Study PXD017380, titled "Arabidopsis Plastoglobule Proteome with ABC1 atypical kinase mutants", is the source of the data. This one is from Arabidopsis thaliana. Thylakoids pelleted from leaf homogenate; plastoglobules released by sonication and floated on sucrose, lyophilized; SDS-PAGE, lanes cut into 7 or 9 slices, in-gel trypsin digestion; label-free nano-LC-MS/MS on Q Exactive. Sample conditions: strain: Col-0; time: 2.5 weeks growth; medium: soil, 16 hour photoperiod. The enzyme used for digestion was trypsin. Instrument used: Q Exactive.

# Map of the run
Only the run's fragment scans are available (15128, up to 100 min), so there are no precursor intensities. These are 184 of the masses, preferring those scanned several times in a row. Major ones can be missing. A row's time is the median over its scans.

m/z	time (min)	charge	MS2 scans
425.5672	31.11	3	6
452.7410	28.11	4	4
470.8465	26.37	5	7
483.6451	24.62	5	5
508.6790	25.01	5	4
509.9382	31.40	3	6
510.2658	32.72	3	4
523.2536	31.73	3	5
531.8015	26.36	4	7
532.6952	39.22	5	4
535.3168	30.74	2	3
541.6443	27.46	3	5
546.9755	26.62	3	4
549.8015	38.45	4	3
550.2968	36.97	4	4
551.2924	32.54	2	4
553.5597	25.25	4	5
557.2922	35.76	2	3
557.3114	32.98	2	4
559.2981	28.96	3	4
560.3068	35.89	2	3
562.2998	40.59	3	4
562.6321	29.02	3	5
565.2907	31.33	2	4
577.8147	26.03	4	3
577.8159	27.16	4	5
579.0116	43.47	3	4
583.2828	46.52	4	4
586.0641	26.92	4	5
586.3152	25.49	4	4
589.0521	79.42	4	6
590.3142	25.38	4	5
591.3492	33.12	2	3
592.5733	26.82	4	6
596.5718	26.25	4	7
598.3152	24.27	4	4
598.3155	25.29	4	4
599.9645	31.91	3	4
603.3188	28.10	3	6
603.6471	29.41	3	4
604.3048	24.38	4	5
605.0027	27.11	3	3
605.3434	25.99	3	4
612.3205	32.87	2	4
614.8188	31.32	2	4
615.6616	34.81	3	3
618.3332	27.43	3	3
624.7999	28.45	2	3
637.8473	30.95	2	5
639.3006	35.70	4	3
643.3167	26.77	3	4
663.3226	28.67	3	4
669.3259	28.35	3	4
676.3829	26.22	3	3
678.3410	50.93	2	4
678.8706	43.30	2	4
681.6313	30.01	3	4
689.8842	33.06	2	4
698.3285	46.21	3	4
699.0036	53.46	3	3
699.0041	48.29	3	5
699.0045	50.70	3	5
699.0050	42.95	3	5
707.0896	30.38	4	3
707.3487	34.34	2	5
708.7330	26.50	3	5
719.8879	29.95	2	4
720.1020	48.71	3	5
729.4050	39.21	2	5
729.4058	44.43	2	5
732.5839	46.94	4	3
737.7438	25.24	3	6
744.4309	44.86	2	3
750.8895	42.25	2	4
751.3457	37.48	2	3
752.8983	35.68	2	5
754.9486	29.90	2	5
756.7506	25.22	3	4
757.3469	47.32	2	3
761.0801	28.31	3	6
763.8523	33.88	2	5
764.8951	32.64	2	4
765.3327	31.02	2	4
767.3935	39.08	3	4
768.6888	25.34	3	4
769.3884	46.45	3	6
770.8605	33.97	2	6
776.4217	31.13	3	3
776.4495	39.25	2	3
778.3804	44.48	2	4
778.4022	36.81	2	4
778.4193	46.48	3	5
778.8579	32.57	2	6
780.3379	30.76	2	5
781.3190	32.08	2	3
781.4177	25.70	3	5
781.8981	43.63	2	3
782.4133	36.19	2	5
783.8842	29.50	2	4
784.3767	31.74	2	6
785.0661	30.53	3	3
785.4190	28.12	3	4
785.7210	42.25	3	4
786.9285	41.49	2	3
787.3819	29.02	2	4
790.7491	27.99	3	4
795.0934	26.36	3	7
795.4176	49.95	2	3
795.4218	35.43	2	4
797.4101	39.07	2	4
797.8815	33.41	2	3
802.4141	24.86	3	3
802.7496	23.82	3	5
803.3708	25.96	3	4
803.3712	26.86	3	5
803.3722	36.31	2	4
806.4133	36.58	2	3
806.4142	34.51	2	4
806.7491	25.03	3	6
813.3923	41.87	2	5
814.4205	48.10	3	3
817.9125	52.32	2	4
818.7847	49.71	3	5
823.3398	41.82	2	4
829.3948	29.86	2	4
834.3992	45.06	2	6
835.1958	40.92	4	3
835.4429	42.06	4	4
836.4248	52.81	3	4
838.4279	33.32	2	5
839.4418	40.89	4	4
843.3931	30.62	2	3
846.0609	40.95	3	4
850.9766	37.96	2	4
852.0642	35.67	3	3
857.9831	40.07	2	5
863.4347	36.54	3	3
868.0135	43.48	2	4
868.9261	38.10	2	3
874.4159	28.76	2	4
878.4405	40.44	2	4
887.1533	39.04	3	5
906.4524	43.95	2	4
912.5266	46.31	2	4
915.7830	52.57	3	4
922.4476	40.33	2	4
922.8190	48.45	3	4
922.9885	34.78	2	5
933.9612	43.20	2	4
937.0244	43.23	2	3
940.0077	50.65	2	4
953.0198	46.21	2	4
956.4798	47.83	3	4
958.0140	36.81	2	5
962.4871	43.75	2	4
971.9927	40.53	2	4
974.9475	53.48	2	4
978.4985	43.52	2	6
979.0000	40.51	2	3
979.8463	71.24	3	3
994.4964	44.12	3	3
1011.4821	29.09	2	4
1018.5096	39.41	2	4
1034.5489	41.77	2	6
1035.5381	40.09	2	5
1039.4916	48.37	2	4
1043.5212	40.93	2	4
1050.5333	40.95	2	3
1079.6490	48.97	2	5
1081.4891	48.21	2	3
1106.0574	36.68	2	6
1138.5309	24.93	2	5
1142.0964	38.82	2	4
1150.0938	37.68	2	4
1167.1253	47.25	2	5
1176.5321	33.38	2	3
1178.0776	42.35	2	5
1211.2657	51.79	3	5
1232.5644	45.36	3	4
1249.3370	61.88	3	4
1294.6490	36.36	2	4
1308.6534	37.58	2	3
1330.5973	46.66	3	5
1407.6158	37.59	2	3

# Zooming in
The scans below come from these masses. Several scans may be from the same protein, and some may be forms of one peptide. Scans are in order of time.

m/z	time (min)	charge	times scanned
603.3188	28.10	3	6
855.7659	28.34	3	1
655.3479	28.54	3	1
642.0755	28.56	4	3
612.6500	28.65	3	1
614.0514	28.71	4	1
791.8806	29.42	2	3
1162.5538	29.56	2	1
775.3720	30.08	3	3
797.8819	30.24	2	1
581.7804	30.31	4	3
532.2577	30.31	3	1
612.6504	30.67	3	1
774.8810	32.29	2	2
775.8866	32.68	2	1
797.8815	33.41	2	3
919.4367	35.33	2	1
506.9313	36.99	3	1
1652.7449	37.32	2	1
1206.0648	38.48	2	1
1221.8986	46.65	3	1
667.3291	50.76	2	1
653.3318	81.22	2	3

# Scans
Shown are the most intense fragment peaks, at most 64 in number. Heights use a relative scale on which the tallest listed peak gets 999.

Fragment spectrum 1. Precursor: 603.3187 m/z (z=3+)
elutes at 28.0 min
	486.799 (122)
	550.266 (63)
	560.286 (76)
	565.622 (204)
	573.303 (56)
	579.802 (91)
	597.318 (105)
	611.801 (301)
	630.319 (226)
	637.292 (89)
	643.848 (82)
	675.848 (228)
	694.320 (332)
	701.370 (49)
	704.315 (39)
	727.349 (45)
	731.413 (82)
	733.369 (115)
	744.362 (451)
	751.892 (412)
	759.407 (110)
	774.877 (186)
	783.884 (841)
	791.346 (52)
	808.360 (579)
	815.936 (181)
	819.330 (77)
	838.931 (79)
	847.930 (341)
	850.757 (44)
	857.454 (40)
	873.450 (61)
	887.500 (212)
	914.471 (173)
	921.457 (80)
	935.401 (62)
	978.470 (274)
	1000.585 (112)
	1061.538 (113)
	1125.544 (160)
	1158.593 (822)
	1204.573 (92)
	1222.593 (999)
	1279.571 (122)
Best match: IKTDKPFGINGSM[+15.9949]DLR, 0.99
Fragment ions: 550.266: y4; 565.622: y15+++; 573.303: y5-CH4SO; 579.802: y11-CH4SO++; 597.318: p-H2O+++; 611.801: y11++; 630.319: y6-CH4SO; 643.848: y12-CH4SO++; 675.848: y12++; 694.320: y6; 744.362: y7-CH4SO; 774.877: y14-H2O++; 783.884: y14++; 791.346: y7-NH3; 808.360: y7; 815.936: y15-CH4SO++; 838.931: y15-H2O++; 847.930: y15++; 857.454: y8-CH4SO; 887.500: b8; 914.471: y9-CH4SO; 921.457: y8; 978.470: y9; 1000.585: b9; 1061.538: y10-CH4SO; 1125.544: y10; 1158.593: y11-CH4SO; 1204.573: y11-H2O; 1222.593: y11

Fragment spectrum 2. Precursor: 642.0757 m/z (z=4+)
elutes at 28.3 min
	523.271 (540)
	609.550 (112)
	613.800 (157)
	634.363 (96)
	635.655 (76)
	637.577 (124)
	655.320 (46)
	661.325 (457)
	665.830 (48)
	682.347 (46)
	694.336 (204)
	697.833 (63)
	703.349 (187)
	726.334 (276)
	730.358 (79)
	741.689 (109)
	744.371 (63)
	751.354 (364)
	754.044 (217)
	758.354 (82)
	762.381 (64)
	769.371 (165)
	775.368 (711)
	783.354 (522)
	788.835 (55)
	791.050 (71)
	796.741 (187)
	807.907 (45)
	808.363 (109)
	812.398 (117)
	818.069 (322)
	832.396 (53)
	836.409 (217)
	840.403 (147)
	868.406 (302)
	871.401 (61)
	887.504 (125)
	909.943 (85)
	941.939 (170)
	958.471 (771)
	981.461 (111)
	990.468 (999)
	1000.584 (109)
Compared with scan 1, the neutral mass is about 757.34 Da heavier. Recurring here: scan 1's b8 and b9. Shifted by that mass, divided by the ion's charge: scan 1's y11++ to 990.468 (y19++ here), y15+++ to 818.069 (y23+++ here).
Best match: IKTDKPFGINGSM[+15.9949]DLRDGVDASGR, 0.99
Fragment ions: 523.271: y10++; 613.800: y23++++; 635.655: b17+++; 637.577: p-H2O++++; 661.325: y7; 694.336: y14-CH4SO++; 697.833: y13++; 703.349: b13++; 726.334: y14++; 741.689: y21+++; 751.354: y15-CH4SO++; 758.354: y8-H2O; 775.368: y22+++; 783.354: y15++; 818.069: y23+++; 836.409: y17-CH4SO++; 868.406: y17++; 887.504: b8; 909.943: y18-CH4SO++; 941.939: y18++; 958.471: y19-CH4SO++; 981.461: y19-H2O++; 990.468: y19++; 1000.584: b9

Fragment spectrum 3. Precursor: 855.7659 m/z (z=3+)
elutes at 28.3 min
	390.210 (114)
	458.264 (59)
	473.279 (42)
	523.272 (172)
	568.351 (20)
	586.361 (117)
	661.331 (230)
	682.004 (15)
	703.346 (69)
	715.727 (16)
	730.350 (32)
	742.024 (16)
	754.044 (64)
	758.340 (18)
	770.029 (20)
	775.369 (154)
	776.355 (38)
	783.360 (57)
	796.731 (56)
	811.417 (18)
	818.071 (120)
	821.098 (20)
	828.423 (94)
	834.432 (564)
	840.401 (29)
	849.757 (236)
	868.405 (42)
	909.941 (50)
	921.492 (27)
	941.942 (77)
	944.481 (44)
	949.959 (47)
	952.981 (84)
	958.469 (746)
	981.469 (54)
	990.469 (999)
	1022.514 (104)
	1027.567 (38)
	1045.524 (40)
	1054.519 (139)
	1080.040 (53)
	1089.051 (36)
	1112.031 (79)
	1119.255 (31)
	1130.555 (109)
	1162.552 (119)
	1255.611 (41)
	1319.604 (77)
Same neutral mass as scan 2, in a different charge state and at about the same time. Shared peaks include that scan's y7, y10++, y15++, y17++, y18++, y19++, y22+++ and y23+++.
Best match: IKTDKPFGINGSM[+15.9949]DLRDGVDASGR, 0.90
Fragment ions: 390.210: y4; 458.264: b4; 523.272: y10++; 568.351: b5-H2O; 586.361: b5; 661.331: y7; 758.340: y8-H2O; 775.369: y22+++; 776.355: y8; 783.360: y15++; 818.071: y23+++; 834.432: p-CH4SO+++; 849.757: p-H2O+++; 868.405: y17++; 909.941: y18-CH4SO++; 941.942: y18++; 944.481: b17-NH3++; 952.981: b17++; 958.469: y19-CH4SO++; 981.469: y19-H2O++; 990.469: y19++; 1022.514: b19-NH3++; 1054.519: y20++; 1080.040: b20-NH3++; 1112.031: y21++; 1130.555: y22-CH4SO++; 1162.552: y22++

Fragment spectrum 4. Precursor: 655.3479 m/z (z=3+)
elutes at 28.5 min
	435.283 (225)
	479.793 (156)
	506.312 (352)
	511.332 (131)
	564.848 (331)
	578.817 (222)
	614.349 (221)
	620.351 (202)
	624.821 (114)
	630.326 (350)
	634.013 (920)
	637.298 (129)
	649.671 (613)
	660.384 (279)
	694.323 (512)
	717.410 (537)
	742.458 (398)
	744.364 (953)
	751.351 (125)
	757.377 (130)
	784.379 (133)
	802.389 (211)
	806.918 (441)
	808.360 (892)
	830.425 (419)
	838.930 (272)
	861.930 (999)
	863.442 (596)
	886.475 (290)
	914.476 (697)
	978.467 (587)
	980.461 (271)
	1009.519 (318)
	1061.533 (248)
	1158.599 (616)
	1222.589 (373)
Best match: KIK[+27.9949]TDKPFGINGSM[+15.9949]DLR, 0.50; else KIKT[+27.9949]DKPFGINGSM[+15.9949]DLR, 0.20; else KIKTDK[+27.9949]PFGINGSM[+15.9949]DLR, 0.10; else [+27.9949]-KIKTDKPFGINGSM[+15.9949]DLR, 0.05; else another sequence or form, 0.15
Fragment ions, assuming the first: 614.349: b5; 634.013: p-CH4SO+++; 637.298: y5; 649.671: p-NH3+++; 694.323: y6; 742.458: b6; 744.364: y7-CH4SO; 808.360: y7; 838.930: b15++; 861.930: y15++; 914.476: y9-CH4SO; 978.467: y9; 1061.533: y10-CH4SO; 1158.599: y11-CH4SO; 1222.589: y11

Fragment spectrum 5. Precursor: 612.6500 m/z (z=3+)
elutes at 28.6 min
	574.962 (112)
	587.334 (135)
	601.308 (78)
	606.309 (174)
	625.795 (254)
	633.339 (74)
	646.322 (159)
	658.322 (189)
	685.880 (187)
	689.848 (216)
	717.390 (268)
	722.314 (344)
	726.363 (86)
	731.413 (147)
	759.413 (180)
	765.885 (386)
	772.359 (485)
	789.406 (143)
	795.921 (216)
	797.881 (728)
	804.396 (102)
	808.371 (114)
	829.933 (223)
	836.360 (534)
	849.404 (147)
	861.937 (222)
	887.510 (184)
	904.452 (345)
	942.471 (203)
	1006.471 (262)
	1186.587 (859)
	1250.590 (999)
Compared with scan 1, the neutral mass is about 27.99 Da heavier. Shared peaks include scan 1's b8. Shifted by that mass, divided by the ion's charge: scan 1's y6 to 722.314, y7 to 836.360, y9 to 1006.471, y11 to 1250.590, y11++ to 625.795.
Best match: IKTDKPFGINGS[+27.9949]M[+15.9949]DLR, 0.85; else another sequence or form, 0.15
Fragment ions: 625.795: y11++; 658.322: y6-CH4SO; 689.848: y12++; 722.314: y6; 765.885: b14-H2O++; 772.359: y7-CH4SO; 797.881: y14++; 829.933: y15-CH4SO++; 836.360: y7; 861.937: y15++; 887.510: b8; 942.471: y9-CH4SO; 1006.471: y9; 1186.587: y11-CH4SO; 1250.590: y11

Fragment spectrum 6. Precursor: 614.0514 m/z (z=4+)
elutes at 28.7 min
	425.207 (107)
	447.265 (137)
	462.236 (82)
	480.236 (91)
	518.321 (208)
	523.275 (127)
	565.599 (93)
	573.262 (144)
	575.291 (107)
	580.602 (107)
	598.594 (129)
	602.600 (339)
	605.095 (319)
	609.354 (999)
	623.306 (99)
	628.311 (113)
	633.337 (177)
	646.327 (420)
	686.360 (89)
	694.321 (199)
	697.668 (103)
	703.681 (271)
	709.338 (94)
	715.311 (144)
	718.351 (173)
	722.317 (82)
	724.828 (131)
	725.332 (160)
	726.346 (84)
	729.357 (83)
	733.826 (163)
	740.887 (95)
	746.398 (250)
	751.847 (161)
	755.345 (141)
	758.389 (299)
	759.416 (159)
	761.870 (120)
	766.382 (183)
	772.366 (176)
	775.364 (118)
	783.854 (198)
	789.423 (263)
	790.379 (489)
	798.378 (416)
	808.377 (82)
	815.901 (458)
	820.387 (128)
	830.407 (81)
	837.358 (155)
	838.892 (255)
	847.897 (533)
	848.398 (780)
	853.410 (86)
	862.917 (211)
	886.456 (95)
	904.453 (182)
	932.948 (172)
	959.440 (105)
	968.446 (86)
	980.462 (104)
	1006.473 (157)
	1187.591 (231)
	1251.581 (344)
Best match: TDKPFGIN[+0.9840]GSM[+15.9949]DLRDGVDASGRK, 0.99
Fragment ions: 425.207: b4-NH3; 447.265: y4; 565.599: y16+++; 628.311: b6-H2O; 633.337: y6; 646.327: b6; 703.681: y20+++; 709.338: y13-H2O++; 718.351: y13++; 759.416: b7; 761.870: y14++; 775.364: b14++; 789.423: y8; 790.379: y15++; 815.901: y16-CH4SO++; 838.892: y16-H2O++; 847.897: y16++; 848.398: y16++ isotope; 904.453: y9; 932.948: y18++; 959.440: b18-H2O++; 968.446: b18++; 1006.473: y19++

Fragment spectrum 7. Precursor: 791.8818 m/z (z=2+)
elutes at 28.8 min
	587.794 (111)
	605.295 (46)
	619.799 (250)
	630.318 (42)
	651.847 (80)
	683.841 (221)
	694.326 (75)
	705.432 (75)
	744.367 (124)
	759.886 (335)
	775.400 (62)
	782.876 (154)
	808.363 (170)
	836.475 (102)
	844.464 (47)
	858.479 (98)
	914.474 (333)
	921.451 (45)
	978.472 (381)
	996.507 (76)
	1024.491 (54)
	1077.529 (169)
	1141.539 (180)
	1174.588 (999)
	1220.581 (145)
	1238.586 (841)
Best match: TDKP[+15.9949]FGINGSM[+15.9949]DLR, 0.25; else another sequence or form, 0.75
Fragment ions: 587.794: y11-CH4SO++; 605.295: b5; 619.799: y11++; 630.318: y6-CH4SO; 651.847: y12-CH4SO++; 683.841: y12++; 694.326: y6; 744.367: y7-CH4SO; 759.886: p-CH4SO++; 775.400: b7; 782.876: p-H2O++; 808.363: y7; 914.474: y9-CH4SO; 921.451: y8; 978.472: y9; 1174.588: y11-CH4SO; 1220.581: y11-H2O; 1238.586: y11

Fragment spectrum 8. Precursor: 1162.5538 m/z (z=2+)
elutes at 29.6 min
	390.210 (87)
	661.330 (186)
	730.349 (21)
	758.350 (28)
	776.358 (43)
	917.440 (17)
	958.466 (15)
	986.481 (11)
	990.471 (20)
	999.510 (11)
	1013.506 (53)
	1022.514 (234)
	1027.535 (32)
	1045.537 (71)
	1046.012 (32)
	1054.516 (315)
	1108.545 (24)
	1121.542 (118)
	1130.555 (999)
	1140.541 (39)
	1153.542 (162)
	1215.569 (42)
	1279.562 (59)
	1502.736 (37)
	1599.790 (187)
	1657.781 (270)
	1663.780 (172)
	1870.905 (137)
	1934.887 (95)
Compared with scan 3, the neutral mass is about 241.18 Da lighter. Recurring here: scan 3's y4, y7, y8, y19++ and y20++.
Best match: TDKPFGINGSM[+15.9949]DLRDGVDASGR, 0.90
Fragment ions: 390.210: y4; 661.330: y7; 758.350: y8-H2O; 776.358: y8; 958.466: y19-CH4SO++; 990.471: y19++; 1022.514: y20-CH4SO++; 1027.535: y10-H2O; 1045.537: y10; 1046.012: y20-NH3++; 1054.516: y20++; 1130.555: p-CH4SO++; 1153.542: p-H2O++; 1215.569: b12-CH4SO; 1279.562: b12; 1599.790: b15-CH4SO; 1663.780: b15; 1870.905: b18-CH4SO; 1934.887: b18

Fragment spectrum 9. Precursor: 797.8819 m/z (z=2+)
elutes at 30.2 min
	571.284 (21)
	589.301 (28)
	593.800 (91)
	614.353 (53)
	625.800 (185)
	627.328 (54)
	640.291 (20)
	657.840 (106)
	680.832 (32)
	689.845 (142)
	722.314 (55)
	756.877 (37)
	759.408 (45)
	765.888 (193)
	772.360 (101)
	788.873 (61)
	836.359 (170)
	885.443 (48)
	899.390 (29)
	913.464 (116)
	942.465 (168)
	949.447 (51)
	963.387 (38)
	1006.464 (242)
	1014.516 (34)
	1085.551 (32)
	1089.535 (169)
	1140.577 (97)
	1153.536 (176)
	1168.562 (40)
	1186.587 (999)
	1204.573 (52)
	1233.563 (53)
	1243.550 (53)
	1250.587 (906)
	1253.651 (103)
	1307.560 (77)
Compared with scan 5, this peptide measures about 241.18 Da lighter. The peaks in common include scan 5's y6, y7, y9, y11, y11++ and y12++.
Best match: TDKPFGINGS[+27.9949]M[+15.9949]DLR, 0.85; else another sequence or form, 0.15
Fragment ions: 571.284: b5-H2O; 589.301: b5; 593.800: y11-CH4SO++; 625.800: y11++; 680.832: y12-H2O++; 689.845: y12++; 722.314: y6; 759.408: b7; 765.888: p-CH4SO++; 772.360: y7-CH4SO; 788.873: p-H2O++; 836.359: y7; 885.443: y8-CH4SO; 942.465: y9-CH4SO; 949.447: y8; 1006.464: y9; 1089.535: y10-CH4SO; 1153.536: y10; 1186.587: y11-CH4SO; 1233.563: y11-NH3; 1250.587: y11; 1307.560: b12

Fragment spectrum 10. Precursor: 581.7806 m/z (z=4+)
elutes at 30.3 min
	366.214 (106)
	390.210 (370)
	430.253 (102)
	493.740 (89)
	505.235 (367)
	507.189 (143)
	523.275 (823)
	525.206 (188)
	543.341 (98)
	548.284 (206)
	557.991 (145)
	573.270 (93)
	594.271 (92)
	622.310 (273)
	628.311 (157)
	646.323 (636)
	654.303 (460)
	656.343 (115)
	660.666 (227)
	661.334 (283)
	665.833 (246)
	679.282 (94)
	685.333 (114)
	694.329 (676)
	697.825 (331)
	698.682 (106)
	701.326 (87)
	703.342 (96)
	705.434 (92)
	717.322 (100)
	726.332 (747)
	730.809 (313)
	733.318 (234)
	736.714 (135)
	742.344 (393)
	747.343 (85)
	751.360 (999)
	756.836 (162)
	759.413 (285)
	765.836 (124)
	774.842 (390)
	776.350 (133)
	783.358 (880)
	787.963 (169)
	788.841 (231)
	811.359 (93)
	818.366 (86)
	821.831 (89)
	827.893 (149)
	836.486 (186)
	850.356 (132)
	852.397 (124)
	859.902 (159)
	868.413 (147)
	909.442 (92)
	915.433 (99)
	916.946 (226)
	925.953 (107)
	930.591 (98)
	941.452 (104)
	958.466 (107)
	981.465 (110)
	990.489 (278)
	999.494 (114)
The same neutral mass as scan 8, at another charge. The peaks in common include scan 8's y4, y7 and y8.
Best match: TDKPFGINGSM[+15.9949]DLRDGVDASGR, 0.99
Fragment ions: 390.210: y4; 505.235: y5; 523.275: y10++; 622.310: y12-CH4SO++; 628.311: b6-H2O; 646.323: b6; 654.303: y12++; 661.334: y7; 694.329: y14-CH4SO++; 697.825: y13++; 703.342: y20+++; 717.322: b21+++; 726.332: y14++; 751.360: y15-CH4SO++; 759.413: b7; 774.842: y15-NH3++; 776.350: y8; 783.358: y15++; 852.397: b16-NH3++; 859.902: y17-NH3++; 868.413: y17++; 915.433: y9-NH3; 981.465: y19-H2O++; 999.494: b10-H2O

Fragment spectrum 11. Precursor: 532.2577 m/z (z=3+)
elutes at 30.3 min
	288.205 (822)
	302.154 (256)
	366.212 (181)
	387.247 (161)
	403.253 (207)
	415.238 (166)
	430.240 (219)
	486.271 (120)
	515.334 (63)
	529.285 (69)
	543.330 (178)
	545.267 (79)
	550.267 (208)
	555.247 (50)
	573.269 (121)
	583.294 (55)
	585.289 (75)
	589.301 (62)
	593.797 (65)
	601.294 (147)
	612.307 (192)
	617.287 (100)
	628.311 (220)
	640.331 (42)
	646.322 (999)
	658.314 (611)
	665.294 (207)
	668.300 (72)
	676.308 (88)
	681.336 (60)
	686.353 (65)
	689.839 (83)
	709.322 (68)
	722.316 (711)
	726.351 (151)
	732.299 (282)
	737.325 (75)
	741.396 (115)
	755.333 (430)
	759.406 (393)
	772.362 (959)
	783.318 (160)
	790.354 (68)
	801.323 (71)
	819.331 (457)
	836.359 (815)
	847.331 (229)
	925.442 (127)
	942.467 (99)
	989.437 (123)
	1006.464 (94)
The same neutral mass as scan 9, in a different charge state and at about the same time. Shared peaks include scan 9's b5, b7, y6, y7, y9 and y12++.
Best match: TDKPFGINGS[+27.9949]M[+15.9949]DLR, 0.90
Fragment ions: 288.205: y2; 415.238: int(PFGI); 486.271: y4-CH4SO; 550.267: y4; 589.301: b5; 601.294: y5-CH4SO; 617.287: y11-NH3++; 628.311: b6-H2O; 646.322: b6; 658.314: y6-CH4SO; 665.294: y5; 681.336: y12-NH3++; 689.839: y12++; 722.316: y6; 741.396: b7-H2O; 759.406: b7; 772.362: y7-CH4SO; 819.331: y7-NH3; 836.359: y7; 942.467: y9-CH4SO; 989.437: y9-NH3; 1006.464: y9

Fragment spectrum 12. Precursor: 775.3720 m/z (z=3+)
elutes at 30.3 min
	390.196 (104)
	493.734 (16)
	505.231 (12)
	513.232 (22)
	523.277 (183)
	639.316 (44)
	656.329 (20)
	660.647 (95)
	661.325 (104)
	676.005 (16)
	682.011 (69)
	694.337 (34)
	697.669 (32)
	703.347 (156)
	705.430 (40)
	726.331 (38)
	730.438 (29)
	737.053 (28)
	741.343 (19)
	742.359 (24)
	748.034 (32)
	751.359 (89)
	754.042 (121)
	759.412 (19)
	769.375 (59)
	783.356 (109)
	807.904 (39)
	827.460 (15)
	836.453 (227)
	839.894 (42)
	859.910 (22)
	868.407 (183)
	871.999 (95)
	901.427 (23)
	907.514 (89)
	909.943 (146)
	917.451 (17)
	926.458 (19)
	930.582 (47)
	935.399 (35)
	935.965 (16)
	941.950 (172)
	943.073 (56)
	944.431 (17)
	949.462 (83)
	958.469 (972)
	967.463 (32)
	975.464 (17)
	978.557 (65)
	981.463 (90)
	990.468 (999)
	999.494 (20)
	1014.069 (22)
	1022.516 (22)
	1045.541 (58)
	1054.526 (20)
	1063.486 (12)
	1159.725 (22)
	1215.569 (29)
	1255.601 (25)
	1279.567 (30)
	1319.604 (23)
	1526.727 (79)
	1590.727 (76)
The same neutral mass as scan 10, in a different charge state and at about the same time. Recurring here: that scan's b7, y5, y7, y10++, y14++, y15++, y17++ and y20+++.
Best match: TDKPFGINGSM[+15.9949]DLRDGVDASGR, 0.90
Fragment ions: 505.231: y5; 523.277: y10++; 660.647: y19+++; 661.325: y7; 694.337: y14-CH4SO++; 703.347: y20+++; 726.331: y14++; 751.359: y15-CH4SO++; 754.042: p-CH4SO+++; 759.412: b7; 769.375: p-H2O+++; 783.356: y15++; 839.894: y16++; 868.407: y17++; 901.427: b17-H2O++; 909.943: y18-CH4SO++; 941.950: y18++; 958.469: y19-CH4SO++; 981.463: y19-H2O++; 990.468: y19++; 999.494: b10-H2O; 1022.516: y20-CH4SO++; 1045.541: y10; 1054.526: y20++; 1215.569: b12-CH4SO; 1279.567: b12
Likely also present: DSPAAAAAPDGATATKPKPPPIGPK (3+), giving 513.232: b6; 705.430: y7; 930.582: y9; 1159.725: y11

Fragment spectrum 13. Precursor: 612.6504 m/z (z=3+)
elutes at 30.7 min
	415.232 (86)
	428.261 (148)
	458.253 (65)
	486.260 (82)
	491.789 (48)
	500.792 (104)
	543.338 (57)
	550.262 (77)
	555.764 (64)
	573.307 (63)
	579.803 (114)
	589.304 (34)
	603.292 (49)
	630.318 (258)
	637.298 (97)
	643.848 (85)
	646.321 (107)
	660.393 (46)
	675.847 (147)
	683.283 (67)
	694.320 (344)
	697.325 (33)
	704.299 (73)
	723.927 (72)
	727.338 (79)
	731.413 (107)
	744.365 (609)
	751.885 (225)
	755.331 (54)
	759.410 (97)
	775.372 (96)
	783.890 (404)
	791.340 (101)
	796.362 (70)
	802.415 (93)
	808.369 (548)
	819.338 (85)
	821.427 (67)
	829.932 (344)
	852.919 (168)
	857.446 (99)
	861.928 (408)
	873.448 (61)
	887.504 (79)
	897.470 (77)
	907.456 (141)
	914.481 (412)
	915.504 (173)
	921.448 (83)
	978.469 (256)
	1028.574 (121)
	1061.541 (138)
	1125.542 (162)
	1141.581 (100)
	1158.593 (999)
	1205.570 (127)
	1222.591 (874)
Against scan 1, the neutral mass is about 28.00 Da heavier. Shared peaks include scan 1's y6, y7, y8, y9, y10, y11, y12++ and y14++. Shifted by that mass, divided by the ion's charge: scan 1's b8 to 915.504, b9 to 1028.574, y15++ to 861.928.
Best match: IK[+27.9949]TDKPFGINGSM[+15.9949]DLR, 0.80; else [+27.9949]-IKTDKPFGINGSM[+15.9949]DLR, 0.05
Fragment ions, assuming the first: 415.232: int(PFGI); 458.253: b8++; 486.260: b4; 550.262: y4; 603.292: y11-NH3++; 630.318: y6-CH4SO; 637.298: y5; 643.848: b12++; 675.847: y12++; 694.320: y6; 744.365: y7-CH4SO; 751.885: y14-CH4SO++; 775.372: y14-NH3++; 783.890: y14++; 791.340: y7-NH3; 808.369: y7; 829.932: y15-CH4SO++; 852.919: y15-H2O++; 857.446: y8-CH4SO; 861.928: y15++; 887.504: a8; 897.470: b8-H2O; 915.504: b8; 921.448: y8; 978.469: y9; 1028.574: b9; 1061.541: y10-CH4SO; 1125.542: y10; 1158.593: y11-CH4SO; 1205.570: y11-NH3; 1222.591: y11

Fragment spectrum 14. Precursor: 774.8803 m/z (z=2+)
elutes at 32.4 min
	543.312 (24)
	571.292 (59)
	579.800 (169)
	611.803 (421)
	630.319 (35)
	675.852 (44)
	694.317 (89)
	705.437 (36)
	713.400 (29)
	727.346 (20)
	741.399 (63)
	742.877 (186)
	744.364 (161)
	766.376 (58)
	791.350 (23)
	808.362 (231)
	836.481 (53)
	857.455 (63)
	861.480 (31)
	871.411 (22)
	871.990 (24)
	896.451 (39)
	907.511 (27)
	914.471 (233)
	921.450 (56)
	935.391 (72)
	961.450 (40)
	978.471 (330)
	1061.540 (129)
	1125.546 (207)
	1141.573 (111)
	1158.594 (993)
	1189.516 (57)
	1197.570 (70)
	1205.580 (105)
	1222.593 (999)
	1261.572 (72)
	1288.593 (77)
Relative to scan 1, this peptide measures about 259.19 Da lighter. The peaks in common include scan 1's y6, y7, y8, y9, y10, y11, y11++ and y12++. Moved by the same mass: that scan's b9 to 741.399 (b7 here).
Best match: TD[-18.0106]KPFGINGSM[+15.9949]DLR, 0.75; else T[-18.0106]DKPFGINGSM[+15.9949]DLR, 0.15
Fragment ions, assuming the first: 571.292: b5; 579.800: y11-CH4SO++; 611.803: y11++; 675.852: y12++; 694.317: y6; 713.400: a7; 741.399: b7; 766.376: p-NH3++; 791.350: y7-NH3; 808.362: y7; 857.455: y8-CH4SO; 914.471: y9-CH4SO; 921.450: y8; 961.450: y9-NH3; 978.471: y9; 1061.540: y10-CH4SO; 1125.546: y10; 1158.594: y11-CH4SO; 1197.570: b12-CH4SO; 1205.580: y11-NH3; 1222.593: y11; 1261.572: b12

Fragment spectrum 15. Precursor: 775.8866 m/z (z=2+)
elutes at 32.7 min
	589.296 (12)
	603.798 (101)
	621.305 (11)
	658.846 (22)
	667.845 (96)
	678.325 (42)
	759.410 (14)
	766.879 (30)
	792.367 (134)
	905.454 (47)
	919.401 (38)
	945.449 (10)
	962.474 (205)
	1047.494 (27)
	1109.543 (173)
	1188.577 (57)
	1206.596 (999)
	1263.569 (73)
Relative to scan 9, this peptide measures about 43.99 Da lighter. The peaks in common include that scan's b5 and b7. Shifted by that mass: scan 9's b12 to 1263.569, y6 to 678.325, y7 to 792.367, y8 to 905.454, y9 to 962.474.
Best match: TDKPFGINGSMDLR, 0.99
Fragment ions: 589.296: b5; 603.798: y11++; 621.305: y5; 658.846: y12-H2O++; 667.845: y12++; 678.325: y6; 759.410: b7; 766.879: p-H2O++; 792.367: y7; 905.454: y8; 945.449: y9-NH3; 962.474: y9; 1109.543: y10; 1188.577: y11-H2O; 1206.596: y11; 1263.569: b12

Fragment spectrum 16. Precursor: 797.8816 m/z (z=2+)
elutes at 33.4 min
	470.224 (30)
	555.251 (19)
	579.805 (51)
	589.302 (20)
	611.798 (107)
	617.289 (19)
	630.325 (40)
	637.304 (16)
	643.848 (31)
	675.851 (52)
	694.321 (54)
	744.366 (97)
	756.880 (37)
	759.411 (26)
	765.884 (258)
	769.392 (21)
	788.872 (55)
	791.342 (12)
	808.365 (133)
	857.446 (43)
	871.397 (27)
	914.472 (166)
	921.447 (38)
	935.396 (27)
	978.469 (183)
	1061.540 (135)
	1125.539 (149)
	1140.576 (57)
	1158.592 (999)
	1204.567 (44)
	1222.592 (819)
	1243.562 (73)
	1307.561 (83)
Against scan 1, this peptide measures about 213.19 Da lighter. Recurring here: scan 1's y6, y7, y8, y9, y10, y11, y11++ and y12++.
Best match: [+27.9949]-TDKPFGINGSM[+15.9949]DLR, 0.70; else T[+27.9949]DKPFGINGSM[+15.9949]DLR, 0.15
Fragment ions, assuming the first: 470.224: b4; 589.302: a5; 611.798: y11++; 617.289: b5; 630.325: y6-CH4SO; 637.304: y5; 643.848: y12-CH4SO++; 675.851: y12++; 694.321: y6; 744.366: y7-CH4SO; 765.884: p-CH4SO++; 769.392: b7-H2O; 788.872: p-H2O++; 791.342: y7-NH3; 808.365: y7; 857.446: y8-CH4SO; 914.472: y9-CH4SO; 921.447: y8; 978.469: y9; 1061.540: y10-CH4SO; 1125.539: y10; 1158.592: y11-CH4SO; 1222.592: y11; 1243.562: b12-CH4SO; 1307.561: b12

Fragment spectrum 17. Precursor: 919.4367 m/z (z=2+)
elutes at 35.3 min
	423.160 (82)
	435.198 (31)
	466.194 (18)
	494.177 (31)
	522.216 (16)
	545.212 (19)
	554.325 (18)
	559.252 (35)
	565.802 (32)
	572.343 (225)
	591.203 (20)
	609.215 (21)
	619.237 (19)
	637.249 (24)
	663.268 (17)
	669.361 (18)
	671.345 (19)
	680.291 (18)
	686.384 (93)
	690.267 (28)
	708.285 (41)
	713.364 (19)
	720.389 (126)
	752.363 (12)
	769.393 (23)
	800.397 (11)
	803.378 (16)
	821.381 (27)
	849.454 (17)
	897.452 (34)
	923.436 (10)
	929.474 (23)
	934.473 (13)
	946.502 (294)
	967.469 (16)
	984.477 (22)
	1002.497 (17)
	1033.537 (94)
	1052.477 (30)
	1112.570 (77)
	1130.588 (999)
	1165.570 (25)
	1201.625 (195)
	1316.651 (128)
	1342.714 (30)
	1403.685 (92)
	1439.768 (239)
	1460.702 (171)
Best match: DVYGSDAPSPYNPLQSK, 0.99
Fragment ions: 522.216: b5; 559.252: int(PSPYN); 565.802: y10++; 572.343: y5; 619.237: b6-H2O; 637.249: b6; 669.361: y6-NH3; 680.291: a7; 686.384: y6; 708.285: b7; 713.364: int(PYNPLQ); 803.378: y15-H2O++; 849.454: y7; 929.474: y8-NH3; 946.502: y8; 1033.537: y9; 1112.570: y10-H2O; 1130.588: y10; 1201.625: y11; 1316.651: y12; 1403.685: y13; 1460.702: y14

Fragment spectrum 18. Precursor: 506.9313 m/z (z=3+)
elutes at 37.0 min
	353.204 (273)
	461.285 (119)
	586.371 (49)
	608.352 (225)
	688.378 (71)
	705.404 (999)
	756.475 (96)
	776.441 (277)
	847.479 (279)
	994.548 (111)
Best match: FFETFAAPFTK[+57.0215]R, 0.70; else another sequence or form, 0.30
Fragment ions: 353.204: y5++; 461.285: y3; 608.352: y4; 688.378: y5-NH3; 705.404: y5; 776.441: y6; 847.479: y7; 994.548: y8

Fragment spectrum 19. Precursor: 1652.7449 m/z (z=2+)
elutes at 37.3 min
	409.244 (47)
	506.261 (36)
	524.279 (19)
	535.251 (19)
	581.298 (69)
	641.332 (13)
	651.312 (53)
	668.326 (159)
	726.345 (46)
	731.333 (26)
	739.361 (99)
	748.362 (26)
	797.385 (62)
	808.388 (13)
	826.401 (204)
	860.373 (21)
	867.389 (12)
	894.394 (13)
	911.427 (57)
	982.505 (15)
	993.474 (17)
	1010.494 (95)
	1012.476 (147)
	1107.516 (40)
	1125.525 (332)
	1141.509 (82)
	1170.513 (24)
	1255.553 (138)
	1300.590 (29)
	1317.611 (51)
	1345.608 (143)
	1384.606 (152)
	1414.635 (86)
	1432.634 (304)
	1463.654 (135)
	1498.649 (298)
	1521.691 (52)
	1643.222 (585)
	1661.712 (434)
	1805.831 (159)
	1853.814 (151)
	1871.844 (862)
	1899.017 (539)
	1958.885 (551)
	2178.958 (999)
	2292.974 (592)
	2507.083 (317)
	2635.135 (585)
Best match: YVDKYGANVDGYSPIYNENEWSASGDVYK via the M+1 peak, 0.99
Fragment ions: 409.244: y3; 506.261: b4; 524.279: y4; 581.298: y5; 651.312: b5-H2O; 668.326: y6; 726.345: b6; 731.333: int(PIYNEN); 739.361: y7; 797.385: b7; 808.388: y8-H2O; 826.401: y8; 894.394: b8-NH3; 911.427: b8; 982.505: a9; 993.474: b9-NH3; 1010.494: b9; 1012.476: y9; 1107.516: b10-H2O; 1125.525: b10; 1141.509: y10; 1255.553: y11; 1317.611: a12; 1345.608: b12; 1384.606: y12; 1414.635: b13-H2O; 1432.634: b13; 1463.654: y26++; 1498.649: y13; 1643.222: p-H2O++; 1661.712: y14; 1805.831: b16; 1853.814: y16-H2O; 1871.844: y16; 1958.885: y17; 2178.958: y19; 2507.083: y22; 2635.135: y24

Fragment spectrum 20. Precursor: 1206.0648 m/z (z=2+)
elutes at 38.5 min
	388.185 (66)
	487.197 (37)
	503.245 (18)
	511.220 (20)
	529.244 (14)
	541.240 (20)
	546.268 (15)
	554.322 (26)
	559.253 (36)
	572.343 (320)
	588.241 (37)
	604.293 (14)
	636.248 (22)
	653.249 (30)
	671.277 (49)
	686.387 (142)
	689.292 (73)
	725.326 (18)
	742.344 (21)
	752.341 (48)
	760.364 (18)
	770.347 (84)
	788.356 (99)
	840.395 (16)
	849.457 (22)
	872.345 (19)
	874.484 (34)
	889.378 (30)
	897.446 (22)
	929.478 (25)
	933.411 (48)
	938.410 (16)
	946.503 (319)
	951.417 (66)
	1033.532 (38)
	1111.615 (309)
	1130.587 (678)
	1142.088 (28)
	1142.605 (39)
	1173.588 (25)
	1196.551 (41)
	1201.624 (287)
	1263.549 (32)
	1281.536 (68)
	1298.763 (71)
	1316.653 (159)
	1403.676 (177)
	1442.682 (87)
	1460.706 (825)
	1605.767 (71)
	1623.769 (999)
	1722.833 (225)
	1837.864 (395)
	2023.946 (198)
Relative to scan 17, the neutral mass is about 573.26 Da heavier. Shared peaks include that scan's y7, y8, y9, y10, y11, y12, y13 and y14. Moved by the same mass: scan 17's b7 to 1281.536 (b12 here).
Best match: TTGQWDVYGSDAPSPYNPLQSK, 0.99
Fragment ions: 388.185: b4; 487.197: int(GQWD); 529.244: int(QWDV); 559.253: int(PSPYN); 572.343: y5; 671.277: b6-H2O; 686.387: y6; 689.292: b6; 760.364: a7; 770.347: b7-H2O; 788.356: b7; 849.457: y7; 929.478: y8-NH3; 933.411: b8-H2O; 946.503: y8; 951.417: b8; 1033.532: y9; 1130.587: y10; 1201.624: y11; 1281.536: b12; 1316.653: y12; 1403.676: y13; 1442.682: y14-H2O; 1460.706: y14; 1605.767: y15-H2O; 1623.769: y15; 1722.833: y16; 1837.864: y17; 2023.946: y18

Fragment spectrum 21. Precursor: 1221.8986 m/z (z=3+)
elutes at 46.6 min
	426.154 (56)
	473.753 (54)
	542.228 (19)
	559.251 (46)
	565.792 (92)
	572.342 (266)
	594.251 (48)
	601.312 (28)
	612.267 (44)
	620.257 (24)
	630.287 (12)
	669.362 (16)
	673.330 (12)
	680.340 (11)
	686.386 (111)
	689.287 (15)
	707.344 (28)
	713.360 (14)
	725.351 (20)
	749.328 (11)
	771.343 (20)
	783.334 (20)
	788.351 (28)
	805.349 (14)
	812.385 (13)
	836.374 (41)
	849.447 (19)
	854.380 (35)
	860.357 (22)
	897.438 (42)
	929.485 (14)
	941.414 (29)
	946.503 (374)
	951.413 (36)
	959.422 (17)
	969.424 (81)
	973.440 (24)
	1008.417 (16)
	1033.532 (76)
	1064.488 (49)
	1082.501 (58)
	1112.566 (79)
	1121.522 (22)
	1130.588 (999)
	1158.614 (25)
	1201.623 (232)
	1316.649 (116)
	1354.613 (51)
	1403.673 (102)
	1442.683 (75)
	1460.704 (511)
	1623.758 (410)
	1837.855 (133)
Compared with scan 20, the neutral mass is about 1252.56 Da heavier. Shared peaks include scan 20's y9, y10, y11, y12, y13, y14, y15 and y17.
Best match: SVYFDLEDLGNTTGQWDVYGSDAPSPYNPLQSK, 0.99
Fragment ions: 473.753: y8++; 559.251: int(PSPYN); 565.792: y10++; 572.342: y5; 594.251: b5-H2O; 601.312: y11++; 612.267: b5; 669.362: y6-NH3; 686.386: y6; 707.344: b6-H2O; 713.360: int(PYNPLQ); 725.351: b6; 812.385: y15++; 836.374: b7-H2O; 849.447: y7; 854.380: b7; 929.485: y8-NH3; 946.503: y8; 951.413: b8-H2O; 969.424: b8; 1033.532: y9; 1064.488: b9-H2O; 1082.501: b9; 1112.566: y10-H2O; 1121.522: b10-H2O; 1130.588: y10; 1201.623: y11; 1316.649: y12; 1354.613: b12; 1403.673: y13; 1442.683: y14-H2O; 1460.704: y14; 1623.758: y15; 1837.855: y17

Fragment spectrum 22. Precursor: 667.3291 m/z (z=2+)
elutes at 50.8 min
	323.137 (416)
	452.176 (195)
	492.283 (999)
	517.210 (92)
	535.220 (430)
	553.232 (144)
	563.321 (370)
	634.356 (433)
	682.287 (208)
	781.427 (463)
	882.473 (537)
Best match: [+27.9949]-FFETFAAPFTK, 0.90
Fragment ions: 323.137: b2; 492.283: y4; 535.220: b4-H2O; 553.232: b4; 563.321: y5; 634.356: y6; 682.287: b5-H2O; 781.427: y7; 882.473: y8

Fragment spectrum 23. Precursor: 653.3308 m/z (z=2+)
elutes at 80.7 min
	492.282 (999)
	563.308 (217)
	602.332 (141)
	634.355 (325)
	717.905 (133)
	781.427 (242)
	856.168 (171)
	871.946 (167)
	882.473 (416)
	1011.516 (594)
Compared with scan 22, the neutral mass is about 28.00 Da lighter. Recurring here: that scan's y4, y6, y7 and y8.
Best match: FFETFAAPFTK, 0.99
Fragment ions: 492.282: y4; 634.355: y6; 781.427: y7; 882.473: y8; 1011.516: y9

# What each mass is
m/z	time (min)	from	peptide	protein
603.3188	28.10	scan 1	IKTDKPFGINGSM[+15.9949]DLR	PSBR
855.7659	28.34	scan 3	IKTDKPFGINGSM[+15.9949]DLRDGVDASGR	PSBR
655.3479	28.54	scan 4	KIK[+27.9949]TDKPFGINGSM[+15.9949]DLR (site uncertain)	PSBR
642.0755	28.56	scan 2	IKTDKPFGINGSM[+15.9949]DLRDGVDASGR	PSBR
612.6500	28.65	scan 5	IKTDKPFGINGS[+27.9949]M[+15.9949]DLR	PSBR
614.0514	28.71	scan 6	TDKPFGIN[+0.9840]GSM[+15.9949]DLRDGVDASGRK	PSBR
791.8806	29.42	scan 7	TDKP[+15.9949]FGINGSM[+15.9949]DLR (only a guess)	PSBR, if the peptide is right
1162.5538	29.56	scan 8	TDKPFGINGSM[+15.9949]DLRDGVDASGR	PSBR
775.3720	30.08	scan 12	TDKPFGINGSM[+15.9949]DLRDGVDASGR	PSBR
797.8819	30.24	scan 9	TDKPFGINGS[+27.9949]M[+15.9949]DLR	PSBR
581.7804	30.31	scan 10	TDKPFGINGSM[+15.9949]DLRDGVDASGR	PSBR
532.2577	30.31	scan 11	TDKPFGINGS[+27.9949]M[+15.9949]DLR	PSBR
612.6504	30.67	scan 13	IK[+27.9949]TDKPFGINGSM[+15.9949]DLR (site uncertain)	PSBR
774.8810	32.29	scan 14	TD[-18.0106]KPFGINGSM[+15.9949]DLR (site uncertain)	PSBR
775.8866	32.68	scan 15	TDKPFGINGSMDLR	PSBR
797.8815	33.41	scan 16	[+27.9949]-TDKPFGINGSM[+15.9949]DLR (site uncertain)	PSBR
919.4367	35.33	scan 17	DVYGSDAPSPYNPLQSK	PSAH1 (or a close relative)
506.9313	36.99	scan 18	FFETFAAPFTK[+57.0215]R (uncertain)	PSAH1 (or a close relative), if the peptide is right
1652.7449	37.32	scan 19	YVDKYGANVDGYSPIYNENEWSASGDVYK via the M+1 peak	PSBR
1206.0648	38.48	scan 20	TTGQWDVYGSDAPSPYNPLQSK	PSAH1 (or a close relative)
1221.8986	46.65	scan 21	SVYFDLEDLGNTTGQWDVYGSDAPSPYNPLQSK	PSAH1 (or a close relative)
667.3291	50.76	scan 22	[+27.9949]-FFETFAAPFTK	PSAH1 (or a close relative)
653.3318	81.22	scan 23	FFETFAAPFTK	PSAH1 (or a close relative)

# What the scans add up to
- Scans 1, 2, 3, 4, 5, 6, 8, 9, 10, 11, 12, 13, 14, 15, 16 and 19: 7 peptides of Photosystem II 10 kDa polypeptide, chloroplastic (PSBR, P27202). These scans cover residues 46-71 and 80-108 of its 140 residues. Scan 7 may belong here too.
- Scans 17, 20, 21, 22 and 23: 4 peptides of Photosystem I reaction center subunit VI-1, chloroplastic (PSAH1, Q9SUI7). These scans cover residues 56-99 of its 145 residues. Each could also come from a close relative. Scan 18 may belong here too.